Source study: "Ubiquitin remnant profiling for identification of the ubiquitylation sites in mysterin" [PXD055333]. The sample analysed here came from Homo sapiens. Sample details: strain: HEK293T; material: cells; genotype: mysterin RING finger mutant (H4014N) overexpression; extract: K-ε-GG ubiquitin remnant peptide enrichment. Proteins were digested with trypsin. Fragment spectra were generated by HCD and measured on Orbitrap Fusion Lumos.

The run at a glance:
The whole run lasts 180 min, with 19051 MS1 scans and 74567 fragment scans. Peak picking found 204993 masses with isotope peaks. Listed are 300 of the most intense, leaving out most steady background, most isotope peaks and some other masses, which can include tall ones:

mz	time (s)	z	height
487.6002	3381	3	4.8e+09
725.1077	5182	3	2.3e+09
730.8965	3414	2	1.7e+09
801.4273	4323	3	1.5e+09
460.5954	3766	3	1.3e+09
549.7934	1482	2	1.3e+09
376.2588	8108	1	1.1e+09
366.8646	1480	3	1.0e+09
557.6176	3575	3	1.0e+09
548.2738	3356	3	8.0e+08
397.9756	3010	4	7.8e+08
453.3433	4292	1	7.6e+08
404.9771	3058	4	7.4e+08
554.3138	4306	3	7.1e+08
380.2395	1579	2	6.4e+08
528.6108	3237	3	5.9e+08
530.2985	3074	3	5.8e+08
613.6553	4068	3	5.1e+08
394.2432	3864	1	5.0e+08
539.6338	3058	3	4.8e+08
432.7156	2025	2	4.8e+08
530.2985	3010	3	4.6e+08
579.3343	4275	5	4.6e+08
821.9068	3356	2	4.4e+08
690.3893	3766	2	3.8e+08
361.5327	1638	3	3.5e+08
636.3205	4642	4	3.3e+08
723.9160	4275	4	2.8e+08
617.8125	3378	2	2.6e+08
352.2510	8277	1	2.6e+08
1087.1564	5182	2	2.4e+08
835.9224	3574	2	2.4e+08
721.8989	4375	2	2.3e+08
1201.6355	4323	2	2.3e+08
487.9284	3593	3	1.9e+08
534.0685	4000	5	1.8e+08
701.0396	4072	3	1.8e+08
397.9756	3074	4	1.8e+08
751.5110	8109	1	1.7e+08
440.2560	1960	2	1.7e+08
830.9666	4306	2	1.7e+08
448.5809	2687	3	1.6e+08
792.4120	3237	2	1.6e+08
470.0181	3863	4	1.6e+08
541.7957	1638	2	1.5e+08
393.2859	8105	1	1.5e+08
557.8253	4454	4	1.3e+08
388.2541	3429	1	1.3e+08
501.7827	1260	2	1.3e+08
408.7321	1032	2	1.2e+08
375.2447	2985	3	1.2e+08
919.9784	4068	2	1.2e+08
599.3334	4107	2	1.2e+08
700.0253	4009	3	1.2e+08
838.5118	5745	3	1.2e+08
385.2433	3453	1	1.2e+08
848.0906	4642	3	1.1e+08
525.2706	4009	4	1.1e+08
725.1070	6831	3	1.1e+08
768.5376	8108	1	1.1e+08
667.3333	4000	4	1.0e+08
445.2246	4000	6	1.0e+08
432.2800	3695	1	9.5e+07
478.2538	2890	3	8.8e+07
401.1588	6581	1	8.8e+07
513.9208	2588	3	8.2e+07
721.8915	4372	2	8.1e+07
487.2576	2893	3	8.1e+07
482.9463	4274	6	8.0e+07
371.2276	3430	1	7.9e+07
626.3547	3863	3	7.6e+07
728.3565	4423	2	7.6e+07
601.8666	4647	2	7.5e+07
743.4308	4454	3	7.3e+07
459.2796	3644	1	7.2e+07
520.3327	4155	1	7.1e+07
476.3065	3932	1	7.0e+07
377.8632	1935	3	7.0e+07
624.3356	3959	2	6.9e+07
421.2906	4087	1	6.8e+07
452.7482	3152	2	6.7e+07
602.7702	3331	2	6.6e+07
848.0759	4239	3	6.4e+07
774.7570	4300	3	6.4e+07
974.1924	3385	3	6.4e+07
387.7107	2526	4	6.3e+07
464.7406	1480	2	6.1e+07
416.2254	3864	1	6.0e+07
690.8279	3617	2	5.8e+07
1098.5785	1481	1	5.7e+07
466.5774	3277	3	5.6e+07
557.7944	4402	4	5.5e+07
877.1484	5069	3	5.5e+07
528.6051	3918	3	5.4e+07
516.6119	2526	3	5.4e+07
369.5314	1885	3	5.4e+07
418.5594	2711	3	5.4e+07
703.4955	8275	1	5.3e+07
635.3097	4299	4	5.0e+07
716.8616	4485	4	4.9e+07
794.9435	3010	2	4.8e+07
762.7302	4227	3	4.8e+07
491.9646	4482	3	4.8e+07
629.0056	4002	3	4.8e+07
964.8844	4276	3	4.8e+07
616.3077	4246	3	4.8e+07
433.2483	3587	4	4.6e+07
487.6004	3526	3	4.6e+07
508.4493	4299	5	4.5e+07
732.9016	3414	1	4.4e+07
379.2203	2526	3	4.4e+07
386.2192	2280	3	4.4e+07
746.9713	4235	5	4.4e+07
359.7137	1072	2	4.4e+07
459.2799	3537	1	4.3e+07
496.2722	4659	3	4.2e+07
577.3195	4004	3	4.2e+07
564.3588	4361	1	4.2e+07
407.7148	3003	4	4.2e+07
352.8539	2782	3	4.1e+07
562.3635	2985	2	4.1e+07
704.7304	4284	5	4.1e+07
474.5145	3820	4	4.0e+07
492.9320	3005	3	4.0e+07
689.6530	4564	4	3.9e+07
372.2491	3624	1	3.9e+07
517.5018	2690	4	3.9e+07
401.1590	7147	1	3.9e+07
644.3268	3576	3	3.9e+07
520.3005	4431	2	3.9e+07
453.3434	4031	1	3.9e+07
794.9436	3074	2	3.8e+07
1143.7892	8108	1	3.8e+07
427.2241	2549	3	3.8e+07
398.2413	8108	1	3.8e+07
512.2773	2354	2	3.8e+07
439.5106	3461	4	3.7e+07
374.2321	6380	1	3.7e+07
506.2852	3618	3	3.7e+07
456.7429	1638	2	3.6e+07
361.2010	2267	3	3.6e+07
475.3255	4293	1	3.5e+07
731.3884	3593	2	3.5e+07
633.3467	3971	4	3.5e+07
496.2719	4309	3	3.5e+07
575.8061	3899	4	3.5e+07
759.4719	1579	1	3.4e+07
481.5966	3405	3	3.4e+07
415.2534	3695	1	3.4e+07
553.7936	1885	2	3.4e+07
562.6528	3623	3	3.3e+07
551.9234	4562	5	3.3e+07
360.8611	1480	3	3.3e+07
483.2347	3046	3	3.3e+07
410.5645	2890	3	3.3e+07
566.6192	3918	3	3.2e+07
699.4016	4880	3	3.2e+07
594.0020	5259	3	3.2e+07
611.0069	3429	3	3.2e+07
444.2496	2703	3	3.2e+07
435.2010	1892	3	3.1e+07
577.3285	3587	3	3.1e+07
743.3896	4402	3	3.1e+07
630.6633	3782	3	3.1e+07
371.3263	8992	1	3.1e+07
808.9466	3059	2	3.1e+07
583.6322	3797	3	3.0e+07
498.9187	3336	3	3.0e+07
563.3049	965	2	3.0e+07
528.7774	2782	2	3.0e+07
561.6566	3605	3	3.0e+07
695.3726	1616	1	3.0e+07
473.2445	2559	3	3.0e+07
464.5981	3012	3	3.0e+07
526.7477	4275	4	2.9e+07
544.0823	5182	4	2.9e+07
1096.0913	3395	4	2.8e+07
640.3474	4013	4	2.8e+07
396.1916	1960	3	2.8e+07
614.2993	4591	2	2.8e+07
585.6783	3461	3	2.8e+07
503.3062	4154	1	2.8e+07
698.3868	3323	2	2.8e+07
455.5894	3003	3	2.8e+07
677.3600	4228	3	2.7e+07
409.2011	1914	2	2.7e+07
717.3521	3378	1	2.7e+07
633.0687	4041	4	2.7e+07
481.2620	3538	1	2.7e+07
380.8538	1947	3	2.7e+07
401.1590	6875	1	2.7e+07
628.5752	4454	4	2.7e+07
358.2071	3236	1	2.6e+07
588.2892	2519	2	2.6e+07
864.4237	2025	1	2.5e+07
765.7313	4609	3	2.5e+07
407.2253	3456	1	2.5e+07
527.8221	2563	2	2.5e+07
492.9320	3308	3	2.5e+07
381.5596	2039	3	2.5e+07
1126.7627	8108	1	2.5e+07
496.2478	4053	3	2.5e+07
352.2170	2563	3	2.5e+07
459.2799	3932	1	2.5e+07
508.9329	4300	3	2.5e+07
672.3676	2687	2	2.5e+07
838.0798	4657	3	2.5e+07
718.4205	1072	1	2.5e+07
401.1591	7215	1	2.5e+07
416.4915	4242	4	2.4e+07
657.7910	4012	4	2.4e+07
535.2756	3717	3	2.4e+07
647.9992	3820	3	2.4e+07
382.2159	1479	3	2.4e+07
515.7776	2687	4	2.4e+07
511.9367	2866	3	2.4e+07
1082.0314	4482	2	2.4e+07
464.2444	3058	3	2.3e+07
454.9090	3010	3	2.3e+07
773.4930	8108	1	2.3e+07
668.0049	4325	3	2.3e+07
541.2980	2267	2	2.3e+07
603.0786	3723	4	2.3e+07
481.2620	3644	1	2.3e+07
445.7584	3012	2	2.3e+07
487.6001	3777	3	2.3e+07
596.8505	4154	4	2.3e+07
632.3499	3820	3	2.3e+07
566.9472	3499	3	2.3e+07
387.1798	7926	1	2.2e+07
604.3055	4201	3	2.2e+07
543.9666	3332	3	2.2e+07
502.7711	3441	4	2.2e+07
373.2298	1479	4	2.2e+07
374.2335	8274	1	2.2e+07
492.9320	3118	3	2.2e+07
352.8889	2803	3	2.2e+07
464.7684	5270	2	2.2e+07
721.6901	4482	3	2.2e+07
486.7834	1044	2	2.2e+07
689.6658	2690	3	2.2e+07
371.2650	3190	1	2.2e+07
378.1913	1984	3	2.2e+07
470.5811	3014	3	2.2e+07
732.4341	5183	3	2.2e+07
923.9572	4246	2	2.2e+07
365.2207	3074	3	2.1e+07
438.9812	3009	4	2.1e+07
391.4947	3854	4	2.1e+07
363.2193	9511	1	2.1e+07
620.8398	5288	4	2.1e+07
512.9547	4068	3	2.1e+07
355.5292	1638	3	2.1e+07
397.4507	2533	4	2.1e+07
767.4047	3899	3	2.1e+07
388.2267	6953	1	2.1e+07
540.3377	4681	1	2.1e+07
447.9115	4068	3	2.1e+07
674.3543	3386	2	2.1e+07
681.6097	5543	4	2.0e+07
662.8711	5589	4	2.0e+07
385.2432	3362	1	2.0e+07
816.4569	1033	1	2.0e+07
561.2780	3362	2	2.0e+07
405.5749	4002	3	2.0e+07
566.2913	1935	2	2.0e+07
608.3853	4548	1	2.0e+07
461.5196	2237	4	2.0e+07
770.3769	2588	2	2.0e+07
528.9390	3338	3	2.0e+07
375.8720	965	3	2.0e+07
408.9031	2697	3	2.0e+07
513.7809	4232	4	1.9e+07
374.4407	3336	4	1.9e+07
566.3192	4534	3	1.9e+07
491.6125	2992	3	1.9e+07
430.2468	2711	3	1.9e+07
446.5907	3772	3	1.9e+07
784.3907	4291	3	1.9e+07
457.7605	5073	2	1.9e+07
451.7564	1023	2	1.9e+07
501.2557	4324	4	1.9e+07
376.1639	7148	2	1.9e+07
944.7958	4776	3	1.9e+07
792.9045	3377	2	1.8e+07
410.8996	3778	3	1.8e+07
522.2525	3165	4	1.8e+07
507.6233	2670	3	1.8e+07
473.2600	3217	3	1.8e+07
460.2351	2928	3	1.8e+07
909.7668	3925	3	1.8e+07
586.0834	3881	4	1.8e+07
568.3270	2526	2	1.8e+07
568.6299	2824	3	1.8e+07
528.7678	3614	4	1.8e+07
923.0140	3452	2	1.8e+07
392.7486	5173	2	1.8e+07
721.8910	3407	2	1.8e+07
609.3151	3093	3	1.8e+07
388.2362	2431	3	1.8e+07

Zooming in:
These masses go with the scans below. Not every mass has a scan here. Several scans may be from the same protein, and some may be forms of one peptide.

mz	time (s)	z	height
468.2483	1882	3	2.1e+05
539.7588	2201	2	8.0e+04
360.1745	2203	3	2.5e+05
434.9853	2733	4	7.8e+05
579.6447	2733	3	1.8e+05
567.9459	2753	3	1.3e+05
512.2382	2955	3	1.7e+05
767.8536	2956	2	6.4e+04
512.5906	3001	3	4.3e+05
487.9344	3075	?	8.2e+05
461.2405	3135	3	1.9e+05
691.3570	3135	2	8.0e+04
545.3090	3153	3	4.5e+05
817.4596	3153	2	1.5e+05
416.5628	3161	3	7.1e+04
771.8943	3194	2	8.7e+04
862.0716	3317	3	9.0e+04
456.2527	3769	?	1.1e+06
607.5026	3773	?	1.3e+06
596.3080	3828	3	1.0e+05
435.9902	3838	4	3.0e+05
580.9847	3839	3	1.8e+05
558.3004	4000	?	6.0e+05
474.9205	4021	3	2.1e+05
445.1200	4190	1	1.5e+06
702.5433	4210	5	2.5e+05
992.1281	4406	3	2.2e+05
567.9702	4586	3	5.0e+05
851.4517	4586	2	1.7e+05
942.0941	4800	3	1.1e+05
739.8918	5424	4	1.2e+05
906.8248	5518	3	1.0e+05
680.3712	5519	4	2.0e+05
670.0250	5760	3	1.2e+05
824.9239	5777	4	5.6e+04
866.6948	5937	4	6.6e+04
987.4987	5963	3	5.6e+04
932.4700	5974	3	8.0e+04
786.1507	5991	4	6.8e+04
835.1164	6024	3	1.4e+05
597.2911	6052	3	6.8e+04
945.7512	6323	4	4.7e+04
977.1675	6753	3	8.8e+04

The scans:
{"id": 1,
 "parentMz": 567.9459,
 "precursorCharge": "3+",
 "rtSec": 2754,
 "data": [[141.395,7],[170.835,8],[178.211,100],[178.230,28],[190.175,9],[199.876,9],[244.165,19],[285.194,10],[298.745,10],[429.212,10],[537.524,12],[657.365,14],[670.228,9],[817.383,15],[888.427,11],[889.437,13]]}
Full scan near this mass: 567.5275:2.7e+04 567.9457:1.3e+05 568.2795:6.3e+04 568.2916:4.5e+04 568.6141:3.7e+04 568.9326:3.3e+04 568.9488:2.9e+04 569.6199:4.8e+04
Best match: QDLSK(+114.04)QAC(+57.02)EGNLPK
Confidence: 0.90
From: Anaphase-promoting complex subunit 1 (ANAPC1, Q9H1A4)
Marked peaks:
  244.17 y2
  657.37 y6
  817.38 y7
  888.43 y8
  889.44 y8 isotope

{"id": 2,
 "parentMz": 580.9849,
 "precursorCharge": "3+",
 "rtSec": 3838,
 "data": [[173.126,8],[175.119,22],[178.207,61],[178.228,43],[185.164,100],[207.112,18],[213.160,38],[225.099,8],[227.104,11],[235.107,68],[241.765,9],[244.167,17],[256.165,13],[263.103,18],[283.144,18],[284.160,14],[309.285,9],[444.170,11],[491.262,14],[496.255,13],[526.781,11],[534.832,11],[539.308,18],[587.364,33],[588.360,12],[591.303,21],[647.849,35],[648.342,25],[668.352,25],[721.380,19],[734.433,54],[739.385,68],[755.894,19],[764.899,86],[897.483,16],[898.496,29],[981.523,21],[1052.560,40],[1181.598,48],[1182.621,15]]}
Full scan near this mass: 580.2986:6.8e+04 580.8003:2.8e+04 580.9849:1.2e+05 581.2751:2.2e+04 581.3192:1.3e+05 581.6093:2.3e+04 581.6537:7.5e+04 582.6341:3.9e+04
Best match: LVSFLEAK(+114.04)AENLHR
Confidence: 0.99
From: Huntingtin (HTT, P42858)
Marked peaks:
  175.12 y1
  185.16 a2
  207.11 int. SF-CO
  213.16 b2
  235.11 int. SF
  491.26 y7++
  526.78 y8++
  539.31 y4
  591.30 y9++
  647.85 y10++
  668.35 y5
  721.38 y11++
  739.39 y6
  755.89 y12-H2O++
  764.90 y12++
  981.52 y7
  1052.56 y8
  1181.60 y9

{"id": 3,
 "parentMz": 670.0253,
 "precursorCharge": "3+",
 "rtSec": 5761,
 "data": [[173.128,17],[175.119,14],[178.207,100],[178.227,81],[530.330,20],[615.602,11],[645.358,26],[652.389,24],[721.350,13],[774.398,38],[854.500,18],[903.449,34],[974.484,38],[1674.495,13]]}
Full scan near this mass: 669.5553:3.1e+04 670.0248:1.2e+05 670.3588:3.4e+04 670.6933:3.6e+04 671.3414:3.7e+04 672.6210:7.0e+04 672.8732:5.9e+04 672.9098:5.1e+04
Best match: SLK(+114.04)TILTYAEEDLELR
Confidence: 0.90
From: Dedicator of cytokinesis protein 7 (DOCK7, Q96N67)
Marked peaks:
  173.13 a2
  175.12 y1
  530.33 y4
  645.36 y5
  774.40 y6
  854.50 b7-NH3
  903.45 y7
  974.48 y8

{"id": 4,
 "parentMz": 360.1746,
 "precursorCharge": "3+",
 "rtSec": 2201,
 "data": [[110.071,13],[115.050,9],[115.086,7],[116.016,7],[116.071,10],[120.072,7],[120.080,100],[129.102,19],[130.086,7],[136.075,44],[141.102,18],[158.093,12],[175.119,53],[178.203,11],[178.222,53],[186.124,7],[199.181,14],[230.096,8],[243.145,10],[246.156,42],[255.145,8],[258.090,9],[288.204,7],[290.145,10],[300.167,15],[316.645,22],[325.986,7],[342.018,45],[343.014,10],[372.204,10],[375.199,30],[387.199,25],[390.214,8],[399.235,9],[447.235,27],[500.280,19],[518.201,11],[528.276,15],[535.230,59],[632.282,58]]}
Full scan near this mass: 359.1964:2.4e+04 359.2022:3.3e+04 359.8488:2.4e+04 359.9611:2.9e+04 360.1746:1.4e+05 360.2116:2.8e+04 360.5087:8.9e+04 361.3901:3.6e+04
Best match: K(+114.04)GFPC(+57.02)EAR
Confidence: 0.99
From: Huntingtin (HTT, P42858)
Marked peaks:
  120.08 imm. F
  158.09 y1-NH3
  175.12 y1
  230.10 int. PC(+57.02)-CO
  246.16 y2
  258.09 int. PC(+57.02)
  300.17 b2
  316.65 y5++
  375.20 y3
  447.24 b3
  518.20 y4-NH3
  535.23 y4
  632.28 y5

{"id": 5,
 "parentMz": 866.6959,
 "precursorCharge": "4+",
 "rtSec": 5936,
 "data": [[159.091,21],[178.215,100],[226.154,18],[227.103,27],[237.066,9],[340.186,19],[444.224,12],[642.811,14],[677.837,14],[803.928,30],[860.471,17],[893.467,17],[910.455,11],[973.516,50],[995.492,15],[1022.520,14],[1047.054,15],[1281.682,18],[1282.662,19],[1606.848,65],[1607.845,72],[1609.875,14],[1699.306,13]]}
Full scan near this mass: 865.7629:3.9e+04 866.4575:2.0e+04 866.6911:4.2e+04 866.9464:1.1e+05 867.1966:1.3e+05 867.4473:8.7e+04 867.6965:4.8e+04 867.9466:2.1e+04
Best match: LGWSPKPGGDFGTAFPEIPVEFLQEK(+114.04)EVFK
Confidence: 0.85
From: Huntingtin (HTT, P42858)
Marked peaks:
  159.09 imm. W
  226.15 int. PK
  227.10 int. PE
  340.19 int. PEI
  444.22 b4
  803.93 y12++
  860.47 y13++
  893.47 y6
  973.52 y15++
  995.49 b10
  1047.05 y16++
  1281.68 y9
  1606.85 y12
  1607.85 y12 isotope

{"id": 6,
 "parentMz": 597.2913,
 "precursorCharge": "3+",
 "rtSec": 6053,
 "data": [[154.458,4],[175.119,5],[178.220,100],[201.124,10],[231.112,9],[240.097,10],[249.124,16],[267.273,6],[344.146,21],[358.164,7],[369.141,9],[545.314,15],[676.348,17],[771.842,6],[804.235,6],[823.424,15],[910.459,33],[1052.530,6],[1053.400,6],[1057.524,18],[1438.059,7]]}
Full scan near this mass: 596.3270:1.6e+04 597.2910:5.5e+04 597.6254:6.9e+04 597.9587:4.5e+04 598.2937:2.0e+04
Best match: EFLDDLFSFMQK(+114.04)R
Confidence: 0.99
From: AT-rich interactive domain-containing protein 3A (ARID3A, Q99856) (or a close relative)
Marked peaks:
  175.12 y1
  249.12 a2
  344.15 int. LDD
  545.31 y3
  676.35 y4
  823.42 y5
  910.46 y6
  1057.52 y7

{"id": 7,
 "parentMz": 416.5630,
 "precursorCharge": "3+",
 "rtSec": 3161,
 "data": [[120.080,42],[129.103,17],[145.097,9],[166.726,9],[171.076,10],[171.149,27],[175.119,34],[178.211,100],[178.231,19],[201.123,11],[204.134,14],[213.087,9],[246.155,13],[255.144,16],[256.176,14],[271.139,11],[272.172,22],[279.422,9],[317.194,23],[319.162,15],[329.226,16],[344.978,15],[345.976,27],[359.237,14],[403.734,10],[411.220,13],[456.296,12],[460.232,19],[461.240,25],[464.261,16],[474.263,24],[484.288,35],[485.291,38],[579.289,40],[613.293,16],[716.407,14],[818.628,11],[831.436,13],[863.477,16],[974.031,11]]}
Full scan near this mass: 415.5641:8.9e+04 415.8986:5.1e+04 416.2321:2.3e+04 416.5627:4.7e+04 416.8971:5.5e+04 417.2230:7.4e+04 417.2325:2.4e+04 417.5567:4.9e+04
Best match: VVGEFK(+114.04)DALR
Confidence: 0.90
From: Autophagy-related protein 101 (ATG101, Q9BSB4)
Marked peaks:
  120.08 imm. F
  171.15 a2
  175.12 y1
  359.24 y3
  474.26 y4
  716.41 y5
  863.48 y6

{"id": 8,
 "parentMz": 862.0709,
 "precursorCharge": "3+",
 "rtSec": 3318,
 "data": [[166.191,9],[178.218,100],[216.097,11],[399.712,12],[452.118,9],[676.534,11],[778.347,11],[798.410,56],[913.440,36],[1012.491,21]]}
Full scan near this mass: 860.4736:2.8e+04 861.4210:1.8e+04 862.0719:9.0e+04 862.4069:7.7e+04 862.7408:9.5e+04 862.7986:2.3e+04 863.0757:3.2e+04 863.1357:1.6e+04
Best match: TNTPK(+114.04)AISEEEEEVDPNTQNPK
Confidence: 0.60
From: Huntingtin (HTT, P42858), if the peptide is right
Marked peaks:
  216.10 b2
  399.71 y7++
  778.35 b13-NH3++
  798.41 y7
  913.44 y8
  1012.49 y9

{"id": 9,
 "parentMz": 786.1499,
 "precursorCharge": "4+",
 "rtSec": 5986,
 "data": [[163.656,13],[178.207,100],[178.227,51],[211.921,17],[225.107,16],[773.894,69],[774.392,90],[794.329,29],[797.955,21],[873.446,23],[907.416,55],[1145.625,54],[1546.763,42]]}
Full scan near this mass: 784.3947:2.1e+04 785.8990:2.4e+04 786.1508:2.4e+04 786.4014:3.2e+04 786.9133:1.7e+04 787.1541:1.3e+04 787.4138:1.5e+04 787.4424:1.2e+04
Best match: VHPSEDEILAQYLVPATC(+57.02)KAAAVLGMDK(+114.04) via the M+1 peak
Confidence: 0.35
Could also be: VHPSEDEILAQYLVPATC(+57.02)K(+114.04)AAAVLGMDK via the M+1 peak (0.25)
Positional isomers that this scan does not fully resolve.
From: Huntingtin (HTT, P42858), if the peptide is right
Marked peaks for the first candidate:
  773.89 y14++
  774.39 y14++ isotope
  794.33 b7
  873.45 b16-NH3++
  907.42 b8
  1546.76 y14

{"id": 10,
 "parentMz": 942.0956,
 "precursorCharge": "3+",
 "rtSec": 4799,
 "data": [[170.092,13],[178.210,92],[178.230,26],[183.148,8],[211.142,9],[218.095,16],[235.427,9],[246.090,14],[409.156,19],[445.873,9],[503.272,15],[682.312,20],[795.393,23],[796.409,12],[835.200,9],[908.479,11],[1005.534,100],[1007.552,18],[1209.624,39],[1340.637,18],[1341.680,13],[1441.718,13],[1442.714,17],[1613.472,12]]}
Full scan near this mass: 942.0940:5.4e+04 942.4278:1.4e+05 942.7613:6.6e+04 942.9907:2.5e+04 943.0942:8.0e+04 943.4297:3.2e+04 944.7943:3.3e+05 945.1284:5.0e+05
Best match: NMYQC(+57.02)QMGK(+114.04)QTMGFPLLTYQDR
Confidence: 0.90
From: DNA-directed RNA polymerase I subunit RPA2 (POLR1B, Q9H9Y6)
Marked peaks:
  183.15 int. PL-CO
  211.14 int. PL
  218.10 a2
  246.09 b2
  409.16 b3
  503.27 y8++
  682.31 y5
  795.39 y6
  908.48 y7
  1005.53 y8
  1209.62 y10
  1441.72 y12
  1442.71 y12 isotope

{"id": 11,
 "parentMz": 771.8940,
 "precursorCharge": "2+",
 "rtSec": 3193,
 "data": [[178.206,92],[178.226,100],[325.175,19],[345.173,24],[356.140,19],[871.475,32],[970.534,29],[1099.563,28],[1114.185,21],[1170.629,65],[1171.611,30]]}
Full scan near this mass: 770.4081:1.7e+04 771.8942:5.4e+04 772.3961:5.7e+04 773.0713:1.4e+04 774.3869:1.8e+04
Best match: WWAEVQQTPK(+114.04)R
Confidence: 0.90
From: Huntingtin (HTT, P42858)
Marked peaks:
  345.17 a2
  871.48 y6
  970.53 y7
  1170.63 y9

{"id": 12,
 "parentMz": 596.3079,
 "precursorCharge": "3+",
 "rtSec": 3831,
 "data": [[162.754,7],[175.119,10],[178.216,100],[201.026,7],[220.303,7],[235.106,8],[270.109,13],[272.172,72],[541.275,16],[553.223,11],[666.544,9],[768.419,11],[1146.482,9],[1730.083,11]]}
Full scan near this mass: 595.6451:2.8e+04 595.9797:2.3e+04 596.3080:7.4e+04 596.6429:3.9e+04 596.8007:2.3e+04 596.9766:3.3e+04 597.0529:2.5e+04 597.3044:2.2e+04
Best match: QGDSSLVFGIK(+114.04)PGDPR
Confidence: 0.60
From: DNA-directed RNA polymerase I subunit RPA2 (POLR1B, Q9H9Y6), if the peptide is right
Marked peaks:
  175.12 y1
  270.11 int. PGD
  272.17 y2
  541.28 y5

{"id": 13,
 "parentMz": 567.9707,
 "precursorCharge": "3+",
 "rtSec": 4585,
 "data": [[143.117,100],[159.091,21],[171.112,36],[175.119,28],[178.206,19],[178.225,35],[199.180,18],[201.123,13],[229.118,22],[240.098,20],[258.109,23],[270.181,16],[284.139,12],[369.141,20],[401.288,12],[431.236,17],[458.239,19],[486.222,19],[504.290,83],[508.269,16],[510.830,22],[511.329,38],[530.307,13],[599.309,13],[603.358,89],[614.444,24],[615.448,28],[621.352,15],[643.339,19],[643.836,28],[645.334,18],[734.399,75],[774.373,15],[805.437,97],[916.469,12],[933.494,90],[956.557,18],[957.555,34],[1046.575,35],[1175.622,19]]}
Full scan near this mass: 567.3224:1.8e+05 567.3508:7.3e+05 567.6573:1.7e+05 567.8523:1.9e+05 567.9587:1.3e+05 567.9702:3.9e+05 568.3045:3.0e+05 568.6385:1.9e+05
Best match: GIVEQEIQAMVSK(+114.04)R
Confidence: 0.99
From: Huntingtin (HTT, P42858)
Marked peaks:
  143.12 a2
  171.11 b2
  175.12 y1
  201.12 int. VE-CO
  229.12 int. VE
  240.10 int. EQ-H2O
  258.11 int. EQ
  270.18 b3
  486.22 int. VEQE
  504.29 y3
  603.36 y4
  643.34 y10-H2O++
  643.84 y10-NH3++
  734.40 y5
  805.44 y6
  916.47 y7-NH3
  933.49 y7
  1046.58 y8
  1175.62 y9

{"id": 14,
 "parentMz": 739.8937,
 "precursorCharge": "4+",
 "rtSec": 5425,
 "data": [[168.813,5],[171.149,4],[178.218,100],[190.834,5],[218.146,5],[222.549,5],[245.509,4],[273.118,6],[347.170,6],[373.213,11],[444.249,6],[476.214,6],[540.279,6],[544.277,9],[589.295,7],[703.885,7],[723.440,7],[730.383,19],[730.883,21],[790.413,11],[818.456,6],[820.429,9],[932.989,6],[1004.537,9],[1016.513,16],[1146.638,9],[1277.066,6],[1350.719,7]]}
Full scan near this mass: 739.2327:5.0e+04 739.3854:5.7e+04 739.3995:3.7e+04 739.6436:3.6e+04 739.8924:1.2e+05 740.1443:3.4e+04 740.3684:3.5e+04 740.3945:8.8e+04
Best match: VVGFHVLGPNAGEVTQGFAAALK(+114.04)C(+57.02)GLTK via the M+1 peak
Confidence: 0.55
From: Thioredoxin reductase 1, cytoplasmic (TXNRD1, Q16881), if the peptide is right
Marked peaks:
  171.15 a2
  347.17 int. GFAA
  730.38 b15-H2O++
  730.88 b15-NH3++
  790.41 y14++
  820.43 y6
  932.99 y17++
  1004.54 y8
  1016.51 y19-H2O++
  1146.64 y10
  1350.72 y12

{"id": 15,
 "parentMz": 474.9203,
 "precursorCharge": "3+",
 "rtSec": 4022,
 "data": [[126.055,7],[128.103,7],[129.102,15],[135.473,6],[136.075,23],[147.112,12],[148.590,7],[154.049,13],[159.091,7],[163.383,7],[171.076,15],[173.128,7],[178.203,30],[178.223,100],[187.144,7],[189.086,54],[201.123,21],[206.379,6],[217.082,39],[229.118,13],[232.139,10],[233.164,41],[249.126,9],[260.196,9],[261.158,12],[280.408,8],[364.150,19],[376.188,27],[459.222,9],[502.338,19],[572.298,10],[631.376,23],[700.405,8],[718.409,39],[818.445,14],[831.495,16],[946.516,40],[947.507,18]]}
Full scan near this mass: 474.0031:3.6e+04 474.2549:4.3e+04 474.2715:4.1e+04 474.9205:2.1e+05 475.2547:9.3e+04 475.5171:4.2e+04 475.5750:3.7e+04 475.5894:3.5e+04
Best match: SEFIDLSEK(+114.04)IK
Confidence: 0.99
From: DNA-directed RNA polymerase I subunit RPA2 (POLR1B, Q9H9Y6)
Marked peaks:
  129.10 y1-H2O
  147.11 y1
  189.09 a2
  217.08 b2
  260.20 y2
  364.15 b3
  376.19 int. FID
  459.22 b4-H2O
  502.34 y3
  631.38 y4
  700.41 y5-H2O
  718.41 y5
  831.50 y6
  946.52 y7

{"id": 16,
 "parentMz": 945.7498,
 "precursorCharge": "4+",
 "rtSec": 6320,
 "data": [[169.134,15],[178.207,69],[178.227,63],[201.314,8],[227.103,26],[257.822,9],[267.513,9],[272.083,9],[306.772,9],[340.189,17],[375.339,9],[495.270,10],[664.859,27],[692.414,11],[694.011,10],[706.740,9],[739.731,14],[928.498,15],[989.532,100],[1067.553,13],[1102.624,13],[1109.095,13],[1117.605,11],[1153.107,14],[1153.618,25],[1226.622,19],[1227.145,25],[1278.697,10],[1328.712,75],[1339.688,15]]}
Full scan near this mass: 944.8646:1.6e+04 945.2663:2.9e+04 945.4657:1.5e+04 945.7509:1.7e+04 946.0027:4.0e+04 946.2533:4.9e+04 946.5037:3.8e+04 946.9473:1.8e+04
Best match: VPPLVWK(+114.04)LGWSPKPGGDFGTAFPEIPVEFLQEK
Confidence: 0.40
Could also be: VPPLVWKLGWSPK(+114.04)PGGDFGTAFPEIPVEFLQEK (0.20)
Positional isomers that this scan does not fully resolve.
From: Huntingtin (HTT, P42858), if the peptide is right
Marked peaks for the first candidate:
  169.13 a2
  227.10 int. PE
  340.19 int. PEI
  495.27 y8++
  664.86 y11++
  692.41 b6
  989.53 y8
  1102.62 y9
  1109.10 b20-NH3++
  1117.61 b20++
  1153.11 b21++
  1153.62 b21++ isotope
  1328.71 y11
  1339.69 b24++

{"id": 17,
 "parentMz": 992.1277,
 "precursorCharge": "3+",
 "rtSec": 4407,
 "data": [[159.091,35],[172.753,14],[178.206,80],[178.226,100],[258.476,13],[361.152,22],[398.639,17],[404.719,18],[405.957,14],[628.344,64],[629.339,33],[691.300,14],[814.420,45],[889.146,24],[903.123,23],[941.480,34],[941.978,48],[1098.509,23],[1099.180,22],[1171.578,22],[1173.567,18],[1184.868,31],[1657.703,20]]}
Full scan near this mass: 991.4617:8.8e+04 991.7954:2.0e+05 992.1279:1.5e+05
Best match: SSWASEEEANPAATK(+114.04)QEEVWPALGDR via the M+2 peak
Confidence: 0.60
From: Huntingtin (HTT, P42858), if the peptide is right
Marked peaks:
  159.09 imm. W
  361.15 b3
  628.34 y6
  814.42 y7
  941.48 y16++
  941.98 y16++ isotope
  1171.58 y10

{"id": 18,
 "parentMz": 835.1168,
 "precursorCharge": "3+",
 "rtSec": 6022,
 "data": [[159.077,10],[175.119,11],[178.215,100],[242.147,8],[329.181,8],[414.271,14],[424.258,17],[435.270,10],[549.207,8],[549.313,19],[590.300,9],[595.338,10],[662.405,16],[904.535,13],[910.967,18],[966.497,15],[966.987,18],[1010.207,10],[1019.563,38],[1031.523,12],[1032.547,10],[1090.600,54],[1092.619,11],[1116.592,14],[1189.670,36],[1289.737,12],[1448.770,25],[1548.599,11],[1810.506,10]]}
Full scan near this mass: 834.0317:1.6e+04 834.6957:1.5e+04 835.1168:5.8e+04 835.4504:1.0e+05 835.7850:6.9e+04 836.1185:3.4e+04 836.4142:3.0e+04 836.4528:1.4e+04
Best match: TGLGLLQDSGLC(+57.02)VVADK(+114.04)LNFIR
Confidence: 0.99
From: DNA-directed RNA polymerase I subunit RPA2 (POLR1B, Q9H9Y6)
Marked peaks:
  159.08 b2
  175.12 y1
  329.18 b4
  424.26 b5-H2O
  435.27 y3
  549.31 y4
  595.34 y9++
  662.41 y5
  904.54 y6
  910.97 y15++
  1019.56 y7
  1090.60 y8
  1116.59 y19++
  1189.67 y9
  1448.77 y11

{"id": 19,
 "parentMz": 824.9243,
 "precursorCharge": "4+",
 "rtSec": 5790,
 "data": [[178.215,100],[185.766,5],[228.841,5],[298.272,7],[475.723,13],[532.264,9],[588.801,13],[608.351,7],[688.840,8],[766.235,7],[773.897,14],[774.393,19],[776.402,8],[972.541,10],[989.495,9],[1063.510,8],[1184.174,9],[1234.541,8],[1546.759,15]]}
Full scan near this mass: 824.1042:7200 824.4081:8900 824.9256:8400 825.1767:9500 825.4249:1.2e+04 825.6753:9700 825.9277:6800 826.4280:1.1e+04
Best match: RVHPSEDEILAQYLVPATC(+57.02)K(+114.04)AAAVLGMDK
Confidence: 0.50
Could also be: RVHPSEDEILAQYLVPATC(+57.02)KAAAVLGMDK(+114.04) (0.10)
Positional isomers that this scan does not fully resolve.
From: Huntingtin (HTT, P42858), if the peptide is right
Marked peaks for the first candidate:
  475.72 b8++
  532.26 b9++
  588.80 b10++
  773.90 y14++
  774.39 y14++ isotope
  1063.51 b9
  1546.76 y14

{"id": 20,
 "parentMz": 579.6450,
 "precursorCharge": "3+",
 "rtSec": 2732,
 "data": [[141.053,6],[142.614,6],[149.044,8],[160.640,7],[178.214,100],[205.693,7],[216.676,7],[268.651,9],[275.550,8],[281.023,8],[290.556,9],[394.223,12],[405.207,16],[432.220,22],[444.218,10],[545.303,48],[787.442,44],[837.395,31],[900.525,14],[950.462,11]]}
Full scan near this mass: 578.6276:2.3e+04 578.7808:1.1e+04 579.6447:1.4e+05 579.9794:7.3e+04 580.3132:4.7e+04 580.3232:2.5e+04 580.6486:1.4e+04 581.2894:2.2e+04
Best match: GAHHYTGLLK(+114.04)LQER
Confidence: 0.90
From: Huntingtin (HTT, P42858)
Marked peaks:
  394.22 y5++
  432.22 y3
  545.30 y4
  787.44 y5
  837.40 b8
  900.53 y6

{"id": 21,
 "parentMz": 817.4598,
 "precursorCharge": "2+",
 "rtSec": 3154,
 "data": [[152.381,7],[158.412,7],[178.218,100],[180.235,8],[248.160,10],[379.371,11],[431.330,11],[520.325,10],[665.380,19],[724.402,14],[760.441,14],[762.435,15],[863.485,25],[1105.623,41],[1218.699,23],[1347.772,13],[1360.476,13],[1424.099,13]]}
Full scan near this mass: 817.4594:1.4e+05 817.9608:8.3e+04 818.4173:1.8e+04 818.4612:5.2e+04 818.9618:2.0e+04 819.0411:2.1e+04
Best match: VSTQLK(+114.04)TNLTSVTK
Confidence: 0.90
From: Huntingtin (HTT, P42858)
Marked peaks:
  248.16 y2
  665.38 y11-NH3++
  724.40 y12++
  762.44 y7
  863.49 y8
  1105.62 y9
  1218.70 y10

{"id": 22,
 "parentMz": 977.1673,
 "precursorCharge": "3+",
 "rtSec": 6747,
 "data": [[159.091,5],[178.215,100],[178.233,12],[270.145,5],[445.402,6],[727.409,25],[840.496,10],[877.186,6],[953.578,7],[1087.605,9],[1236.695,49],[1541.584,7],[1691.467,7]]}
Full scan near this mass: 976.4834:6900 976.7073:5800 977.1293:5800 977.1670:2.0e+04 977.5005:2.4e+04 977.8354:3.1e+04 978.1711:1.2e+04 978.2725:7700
Best match: GSWAC(+57.02)SIFDLK(+114.04)NSLPDALLPNLLDR
Confidence: 0.60
From: Dedicator of cytokinesis protein 7 (DOCK7, Q96N67), if the peptide is right
Marked peaks:
  159.09 imm. W
  727.41 y6
  840.50 y7
  953.58 y8
  1236.70 y11

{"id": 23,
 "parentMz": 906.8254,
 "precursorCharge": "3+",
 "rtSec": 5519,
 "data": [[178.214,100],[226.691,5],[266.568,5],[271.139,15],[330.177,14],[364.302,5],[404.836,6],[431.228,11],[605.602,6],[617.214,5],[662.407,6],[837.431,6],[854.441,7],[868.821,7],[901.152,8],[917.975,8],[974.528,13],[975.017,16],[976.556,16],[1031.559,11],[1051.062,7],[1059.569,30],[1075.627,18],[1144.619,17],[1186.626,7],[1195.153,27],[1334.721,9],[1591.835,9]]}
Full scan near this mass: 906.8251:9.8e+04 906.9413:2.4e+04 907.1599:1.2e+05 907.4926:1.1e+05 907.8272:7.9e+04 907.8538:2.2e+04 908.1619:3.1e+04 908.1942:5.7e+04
Best match: SK(+114.04)TGLGLLQDSGLC(+57.02)VVADKLNFIR
Confidence: 0.90
From: DNA-directed RNA polymerase I subunit RPA2 (POLR1B, Q9H9Y6)
Marked peaks:
  330.18 b2
  431.23 b3
  662.41 y5
  901.15 precursor-NH3+++
  917.98 y16++
  974.53 y17++
  976.56 y8
  1051.06 y19-NH3++
  1059.57 y19++
  1075.63 y9
  1144.62 y21++
  1186.63 y22-NH3++
  1195.15 y22++
  1334.72 y11
  1591.84 y14

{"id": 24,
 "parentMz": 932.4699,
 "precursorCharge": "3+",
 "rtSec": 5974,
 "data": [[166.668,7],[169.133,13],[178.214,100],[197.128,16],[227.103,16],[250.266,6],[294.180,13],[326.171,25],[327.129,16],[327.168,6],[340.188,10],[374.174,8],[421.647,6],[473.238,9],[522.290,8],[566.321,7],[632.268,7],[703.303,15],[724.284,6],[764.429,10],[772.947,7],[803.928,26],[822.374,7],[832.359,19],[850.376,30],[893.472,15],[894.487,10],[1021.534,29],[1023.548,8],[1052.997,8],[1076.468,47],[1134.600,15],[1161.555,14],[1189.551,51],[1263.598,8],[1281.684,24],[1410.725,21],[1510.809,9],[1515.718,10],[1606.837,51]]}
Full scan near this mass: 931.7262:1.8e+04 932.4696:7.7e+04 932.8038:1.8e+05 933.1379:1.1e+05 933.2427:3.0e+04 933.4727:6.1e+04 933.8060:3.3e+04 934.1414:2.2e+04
Relative to scan 5, this peptide measures about 668.37 Da lighter. The peaks in common include that scan's y6, y9, y12 and y12++. Shifted by that mass: that scan's b10 to 327.13 (b4 here).
Best match: PGGDFGTAFPEIPVEFLQEK(+114.04)EVFK
Confidence: 0.99
From: Huntingtin (HTT, P42858)
Marked peaks:
  197.13 y3++
  227.10 int. PE
  294.18 y2
  326.17 int. PVE
  327.13 b4
  340.19 int. PEI
  374.17 int. FPE
  473.24 int. PVEF
  522.29 y4
  632.27 b7
  703.30 b8
  764.43 y5
  803.93 y12++
  822.37 a9
  832.36 b9-H2O
  850.38 b9
  893.47 y6
  1021.53 y7
  1076.47 b11
  1134.60 y8
  1161.56 a12
  1189.55 b12
  1281.68 y9
  1410.73 y10
  1606.84 y12

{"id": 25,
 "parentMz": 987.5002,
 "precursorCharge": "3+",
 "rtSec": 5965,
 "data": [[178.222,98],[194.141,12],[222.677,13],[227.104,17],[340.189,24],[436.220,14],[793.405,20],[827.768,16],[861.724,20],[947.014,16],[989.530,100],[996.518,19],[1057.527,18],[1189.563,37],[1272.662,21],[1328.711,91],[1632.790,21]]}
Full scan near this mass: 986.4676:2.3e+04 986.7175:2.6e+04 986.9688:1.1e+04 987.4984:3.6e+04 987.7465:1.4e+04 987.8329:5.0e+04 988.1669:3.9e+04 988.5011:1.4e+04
Best match: LGWSPK(+114.04)PGGDFGTAFPEIPVEFLQEK
Confidence: 0.60
From: Huntingtin (HTT, P42858), if the peptide is right
Marked peaks:
  227.10 int. PE
  340.19 int. PEI
  793.41 y6
  989.53 y8
  1328.71 y11
  1632.79 b15

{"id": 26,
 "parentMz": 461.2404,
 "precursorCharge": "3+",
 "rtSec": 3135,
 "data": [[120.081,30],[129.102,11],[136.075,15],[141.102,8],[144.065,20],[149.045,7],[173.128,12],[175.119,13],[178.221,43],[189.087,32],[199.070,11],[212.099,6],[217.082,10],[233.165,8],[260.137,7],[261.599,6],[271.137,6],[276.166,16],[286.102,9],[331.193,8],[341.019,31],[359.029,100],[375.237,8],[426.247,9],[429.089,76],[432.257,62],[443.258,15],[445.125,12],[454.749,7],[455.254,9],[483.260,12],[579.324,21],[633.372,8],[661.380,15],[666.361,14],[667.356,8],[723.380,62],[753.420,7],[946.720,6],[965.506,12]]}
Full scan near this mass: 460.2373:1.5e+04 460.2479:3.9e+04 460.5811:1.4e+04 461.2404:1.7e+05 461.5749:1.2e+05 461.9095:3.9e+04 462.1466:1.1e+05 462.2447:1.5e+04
Best match: DTSLK(+114.04)GSFGVTR
Confidence: 0.99
From: Huntingtin (HTT, P42858)
Marked peaks:
  120.08 imm. F
  175.12 y1
  189.09 a2
  199.07 b2-H2O
  217.08 b2
  276.17 y2
  286.10 b3-H2O
  375.24 y3
  432.26 y4
  443.26 int. SLK(+114.04)
  483.26 y8++
  579.32 y5
  666.36 y6
  723.38 y7
  965.51 y8

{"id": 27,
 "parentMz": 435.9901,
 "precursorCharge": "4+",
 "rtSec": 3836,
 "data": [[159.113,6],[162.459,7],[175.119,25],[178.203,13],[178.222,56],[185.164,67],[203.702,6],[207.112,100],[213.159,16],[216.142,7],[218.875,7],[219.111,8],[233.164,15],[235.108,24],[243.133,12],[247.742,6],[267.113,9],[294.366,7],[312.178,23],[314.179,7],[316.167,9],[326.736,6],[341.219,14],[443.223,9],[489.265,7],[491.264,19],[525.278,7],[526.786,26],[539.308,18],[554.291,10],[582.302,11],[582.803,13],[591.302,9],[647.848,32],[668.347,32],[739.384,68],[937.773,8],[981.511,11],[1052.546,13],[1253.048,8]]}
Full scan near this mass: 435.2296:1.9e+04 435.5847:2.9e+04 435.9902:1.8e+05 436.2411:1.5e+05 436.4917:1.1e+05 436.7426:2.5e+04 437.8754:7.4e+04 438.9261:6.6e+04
The same neutral mass as scan 2, at another charge and at about the same time. Shared peaks include that scan's y5, y6, y7, y7++, y8, y8++, y9++ and y10++.
Best match: LVSFLEAK(+114.04)AENLHR
Confidence: 0.99
From: Huntingtin (HTT, P42858)
Marked peaks:
  175.12 y1
  185.16 a2
  207.11 int. SF-CO
  213.16 b2
  235.11 int. SF
  243.13 int. LE
  312.18 y2
  314.18 int. AK(+114.04)
  443.22 int. EAK(+114.04)
  491.26 y7++
  526.79 y8++
  539.31 y4
  582.30 y9-H2O++
  582.80 y9-H2O++ isotope
  591.30 y9++
  647.85 y10++
  668.35 y5
  739.38 y6
  981.51 y7
  1052.55 y8

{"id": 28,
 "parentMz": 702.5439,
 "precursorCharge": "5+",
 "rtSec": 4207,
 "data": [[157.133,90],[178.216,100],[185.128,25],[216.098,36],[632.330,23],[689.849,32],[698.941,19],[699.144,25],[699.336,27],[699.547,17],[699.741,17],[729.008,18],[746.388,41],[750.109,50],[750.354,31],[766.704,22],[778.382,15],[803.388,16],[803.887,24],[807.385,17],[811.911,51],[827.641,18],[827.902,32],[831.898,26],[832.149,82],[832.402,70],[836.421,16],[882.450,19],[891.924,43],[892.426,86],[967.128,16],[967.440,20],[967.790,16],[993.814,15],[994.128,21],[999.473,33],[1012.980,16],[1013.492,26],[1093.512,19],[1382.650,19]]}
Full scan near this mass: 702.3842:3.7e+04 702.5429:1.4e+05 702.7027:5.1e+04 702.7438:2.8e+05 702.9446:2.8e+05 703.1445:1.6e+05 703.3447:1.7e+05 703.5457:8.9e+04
Best match: ALTNLPHTDFTLC(+57.02)K(+114.04)C(+57.02)MIDQAHQEERPIR
Confidence: 0.90
From: Eukaryotic translation initiation factor 3 subunit K (EIF3K, Q9UBQ5)
Marked peaks:
  157.13 a2
  185.13 b2
  632.33 y10++
  689.85 y11++
  698.94 precursor-H2O^5
  699.14 precursor-NH3^5
  729.01 y16+++
  746.39 y12++
  766.70 y17+++
  803.39 y13-NH3++
  803.89 y13-NH3++ isotope
  811.91 y13++
  891.92 y14++
  892.43 y14++ isotope
  967.13 y22+++
  999.47 y23+++
  1012.98 y15++

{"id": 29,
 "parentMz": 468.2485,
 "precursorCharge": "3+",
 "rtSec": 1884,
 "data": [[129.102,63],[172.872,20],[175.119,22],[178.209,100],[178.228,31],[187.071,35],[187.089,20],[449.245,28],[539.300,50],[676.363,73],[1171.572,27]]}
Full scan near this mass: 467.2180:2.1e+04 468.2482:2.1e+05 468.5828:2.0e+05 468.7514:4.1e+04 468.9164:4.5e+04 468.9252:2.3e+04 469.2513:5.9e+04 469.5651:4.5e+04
Best match: ADK(+114.04)NAIHNHIR
Confidence: 0.90
From: Huntingtin (HTT, P42858)
Marked peaks:
  175.12 y1
  187.07 b2
  539.30 y4
  676.36 y5

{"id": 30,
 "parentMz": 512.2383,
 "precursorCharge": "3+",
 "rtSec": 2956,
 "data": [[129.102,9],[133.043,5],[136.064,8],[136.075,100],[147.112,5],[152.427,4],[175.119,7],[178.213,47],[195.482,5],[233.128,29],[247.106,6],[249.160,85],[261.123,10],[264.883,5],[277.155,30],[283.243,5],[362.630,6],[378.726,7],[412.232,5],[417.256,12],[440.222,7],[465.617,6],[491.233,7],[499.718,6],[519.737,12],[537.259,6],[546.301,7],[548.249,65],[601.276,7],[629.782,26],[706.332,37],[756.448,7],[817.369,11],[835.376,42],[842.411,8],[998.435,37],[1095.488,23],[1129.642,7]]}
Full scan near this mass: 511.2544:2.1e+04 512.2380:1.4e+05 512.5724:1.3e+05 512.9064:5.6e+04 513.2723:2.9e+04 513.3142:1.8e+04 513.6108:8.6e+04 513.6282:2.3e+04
Best match: YLYPYEC(+57.02)EK(+114.04)R
Confidence: 0.99
From: AT-rich interactive domain-containing protein 3A (ARID3A, Q99856)
Marked peaks:
  133.04 imm. C(cam)
  136.08 imm. Y
  175.12 y1
  233.13 int. YP-CO
  249.16 a2
  261.12 int. YP
  277.16 b2
  417.26 y2
  440.22 b3
  499.72 y6++
  546.30 y3
  548.25 y7++
  629.78 y8++
  706.33 y4
  817.37 y5-H2O
  835.38 y5
  998.44 y6
  1095.49 y7

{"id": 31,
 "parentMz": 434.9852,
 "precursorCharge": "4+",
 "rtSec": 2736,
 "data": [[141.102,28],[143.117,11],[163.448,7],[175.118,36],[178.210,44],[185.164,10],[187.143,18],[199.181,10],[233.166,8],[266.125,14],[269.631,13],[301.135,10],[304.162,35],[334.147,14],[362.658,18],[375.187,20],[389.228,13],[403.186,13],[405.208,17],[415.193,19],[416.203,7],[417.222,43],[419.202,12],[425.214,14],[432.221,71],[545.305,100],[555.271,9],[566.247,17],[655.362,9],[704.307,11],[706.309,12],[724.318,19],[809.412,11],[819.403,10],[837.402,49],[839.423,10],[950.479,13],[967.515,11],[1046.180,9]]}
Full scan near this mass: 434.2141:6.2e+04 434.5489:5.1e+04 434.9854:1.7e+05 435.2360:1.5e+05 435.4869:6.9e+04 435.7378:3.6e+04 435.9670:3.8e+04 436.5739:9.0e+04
Same neutral mass as scan 20, at another charge and at about the same time. The peaks in common include that scan's b8, y3 and y4.
Best match: GAHHYTGLLK(+114.04)LQER
Confidence: 0.99
From: Huntingtin (HTT, P42858)
Marked peaks:
  175.12 y1
  266.13 b3
  304.16 y2
  334.15 b6++
  362.66 b7++
  375.19 a4
  403.19 b4
  415.19 y3-NH3
  419.20 b8++
  432.22 y3
  545.31 y4
  566.25 b5
  706.31 b7-H2O
  724.32 b7
  819.40 b8-H2O
  837.40 b8
  950.48 b9

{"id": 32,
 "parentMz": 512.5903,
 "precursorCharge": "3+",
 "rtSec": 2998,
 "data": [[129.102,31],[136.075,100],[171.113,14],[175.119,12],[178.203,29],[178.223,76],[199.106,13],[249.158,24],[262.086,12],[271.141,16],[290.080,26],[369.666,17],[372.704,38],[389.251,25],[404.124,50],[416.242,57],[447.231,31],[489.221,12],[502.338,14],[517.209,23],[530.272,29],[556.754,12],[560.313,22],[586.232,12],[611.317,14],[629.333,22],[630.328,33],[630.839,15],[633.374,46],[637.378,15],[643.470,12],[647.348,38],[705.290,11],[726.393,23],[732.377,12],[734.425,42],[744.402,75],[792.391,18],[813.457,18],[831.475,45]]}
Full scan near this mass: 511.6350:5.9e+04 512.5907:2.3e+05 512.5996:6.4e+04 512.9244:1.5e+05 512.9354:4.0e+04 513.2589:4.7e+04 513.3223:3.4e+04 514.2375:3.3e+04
Best match: C(+57.02)ENLSTPTMLK(+114.04)K
Confidence: 0.90
Could also be: C(+57.02)ENLSTPTMLKK(+114.04) (0.05)
Positional isomers that this scan does not fully resolve.
From: Huntingtin (HTT, P42858)
Marked peaks for the first candidate:
  129.10 y1-H2O
  262.09 a2
  290.08 b2
  389.25 y2
  404.12 b3
  416.24 y6++
  502.34 y3
  517.21 b4
  586.23 b5-H2O
  633.37 y4
  705.29 b6
  734.43 y5
  813.46 y6-H2O
  831.48 y6

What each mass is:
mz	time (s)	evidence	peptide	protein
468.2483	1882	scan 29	ADK(+114.04)NAIHNHIR	HTT
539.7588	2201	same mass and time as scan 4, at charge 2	K(+114.04)GFPC(+57.02)EAR	HTT
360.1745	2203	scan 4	K(+114.04)GFPC(+57.02)EAR	HTT
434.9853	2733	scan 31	GAHHYTGLLK(+114.04)LQER	HTT
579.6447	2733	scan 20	GAHHYTGLLK(+114.04)LQER	HTT
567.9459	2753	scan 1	QDLSK(+114.04)QAC(+57.02)EGNLPK	ANAPC1
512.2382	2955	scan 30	YLYPYEC(+57.02)EK(+114.04)R	ARID3A
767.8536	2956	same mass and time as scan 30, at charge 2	YLYPYEC(+57.02)EK(+114.04)R	ARID3A
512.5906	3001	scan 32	C(+57.02)ENLSTPTMLK(+114.04)K (site uncertain)	HTT
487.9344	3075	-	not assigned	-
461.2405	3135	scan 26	DTSLK(+114.04)GSFGVTR	HTT
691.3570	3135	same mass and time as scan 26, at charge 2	DTSLK(+114.04)GSFGVTR	HTT
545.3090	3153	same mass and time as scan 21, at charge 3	VSTQLK(+114.04)TNLTSVTK	HTT
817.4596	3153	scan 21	VSTQLK(+114.04)TNLTSVTK	HTT
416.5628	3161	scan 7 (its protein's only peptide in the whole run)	VVGEFK(+114.04)DALR	ATG101 (rests on one peptide)
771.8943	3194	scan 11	WWAEVQQTPK(+114.04)R	HTT
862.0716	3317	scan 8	TNTPK(+114.04)AISEEEEEVDPNTQNPK (uncertain)	HTT, if the peptide is right
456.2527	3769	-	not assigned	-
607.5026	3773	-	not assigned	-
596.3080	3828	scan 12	QGDSSLVFGIK(+114.04)PGDPR (uncertain)	POLR1B, if the peptide is right
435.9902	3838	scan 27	LVSFLEAK(+114.04)AENLHR	HTT
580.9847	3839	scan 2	LVSFLEAK(+114.04)AENLHR	HTT
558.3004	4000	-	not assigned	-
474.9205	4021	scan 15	SEFIDLSEK(+114.04)IK	POLR1B
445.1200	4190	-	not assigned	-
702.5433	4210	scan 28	ALTNLPHTDFTLC(+57.02)K(+114.04)C(+57.02)MIDQAHQEERPIR	EIF3K
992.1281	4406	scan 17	SSWASEEEANPAATK(+114.04)QEEVWPALGDR via the M+2 peak (uncertain)	HTT, if the peptide is right
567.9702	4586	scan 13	GIVEQEIQAMVSK(+114.04)R	HTT
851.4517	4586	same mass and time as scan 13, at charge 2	GIVEQEIQAMVSK(+114.04)R	HTT
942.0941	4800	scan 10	NMYQC(+57.02)QMGK(+114.04)QTMGFPLLTYQDR	POLR1B
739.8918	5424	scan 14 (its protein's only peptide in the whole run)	VVGFHVLGPNAGEVTQGFAAALK(+114.04)C(+57.02)GLTK via the M+1 peak (uncertain)	TXNRD1, if the peptide is right (rests on one peptide)
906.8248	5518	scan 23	SK(+114.04)TGLGLLQDSGLC(+57.02)VVADKLNFIR	POLR1B
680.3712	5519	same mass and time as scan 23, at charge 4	SK(+114.04)TGLGLLQDSGLC(+57.02)VVADKLNFIR	POLR1B
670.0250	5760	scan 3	SLK(+114.04)TILTYAEEDLELR	DOCK7
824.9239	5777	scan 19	RVHPSEDEILAQYLVPATC(+57.02)K(+114.04)AAAVLGMDK (uncertain)	HTT, if the peptide is right
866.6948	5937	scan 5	LGWSPKPGGDFGTAFPEIPVEFLQEK(+114.04)EVFK	HTT
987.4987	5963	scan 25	LGWSPK(+114.04)PGGDFGTAFPEIPVEFLQEK (uncertain)	HTT, if the peptide is right
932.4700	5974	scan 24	PGGDFGTAFPEIPVEFLQEK(+114.04)EVFK	HTT
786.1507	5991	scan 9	VHPSEDEILAQYLVPATC(+57.02)KAAAVLGMDK(+114.04) via the M+1 peak (only a guess)	HTT, if the peptide is right
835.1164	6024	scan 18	TGLGLLQDSGLC(+57.02)VVADK(+114.04)LNFIR	POLR1B
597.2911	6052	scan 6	EFLDDLFSFMQK(+114.04)R	ARID3A (or a close relative)
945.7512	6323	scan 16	VPPLVWK(+114.04)LGWSPKPGGDFGTAFPEIPVEFLQEK (only a guess)	HTT, if the peptide is right
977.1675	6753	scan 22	GSWAC(+57.02)SIFDLK(+114.04)NSLPDALLPNLLDR (uncertain)	DOCK7, if the peptide is right

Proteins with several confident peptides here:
- Scans 2, 4, 5, 11, 13, 20, 21, 24, 26, 27, 29, 31 and 32: 11 peptides of Huntingtin (HTT, P42858). These scans cover residues 331-342, 879-906, 1397-1410, 1413-1423, 1850-1860, 1961-1972, 2418-2447, 2552-2565 and 2967-2974 of its 3142 residues. Scans 8, 9, 16, 17, 19 and 25 may belong here too.
- Scans 6 and 30: 2 peptides of AT-rich interactive domain-containing protein 3A (ARID3A, Q99856). These scans cover residues 243-255 and 321-330 of its 593 residues. 1 of the peptides could also come from a close relative.
- Scans 10, 15, 18 and 23: 4 peptides of DNA-directed RNA polymerase I subunit RPA2 (POLR1B, Q9H9Y6). These scans cover residues 441-464, 685-706 and 776-786 of its 1135 residues. Scan 12 may belong here too.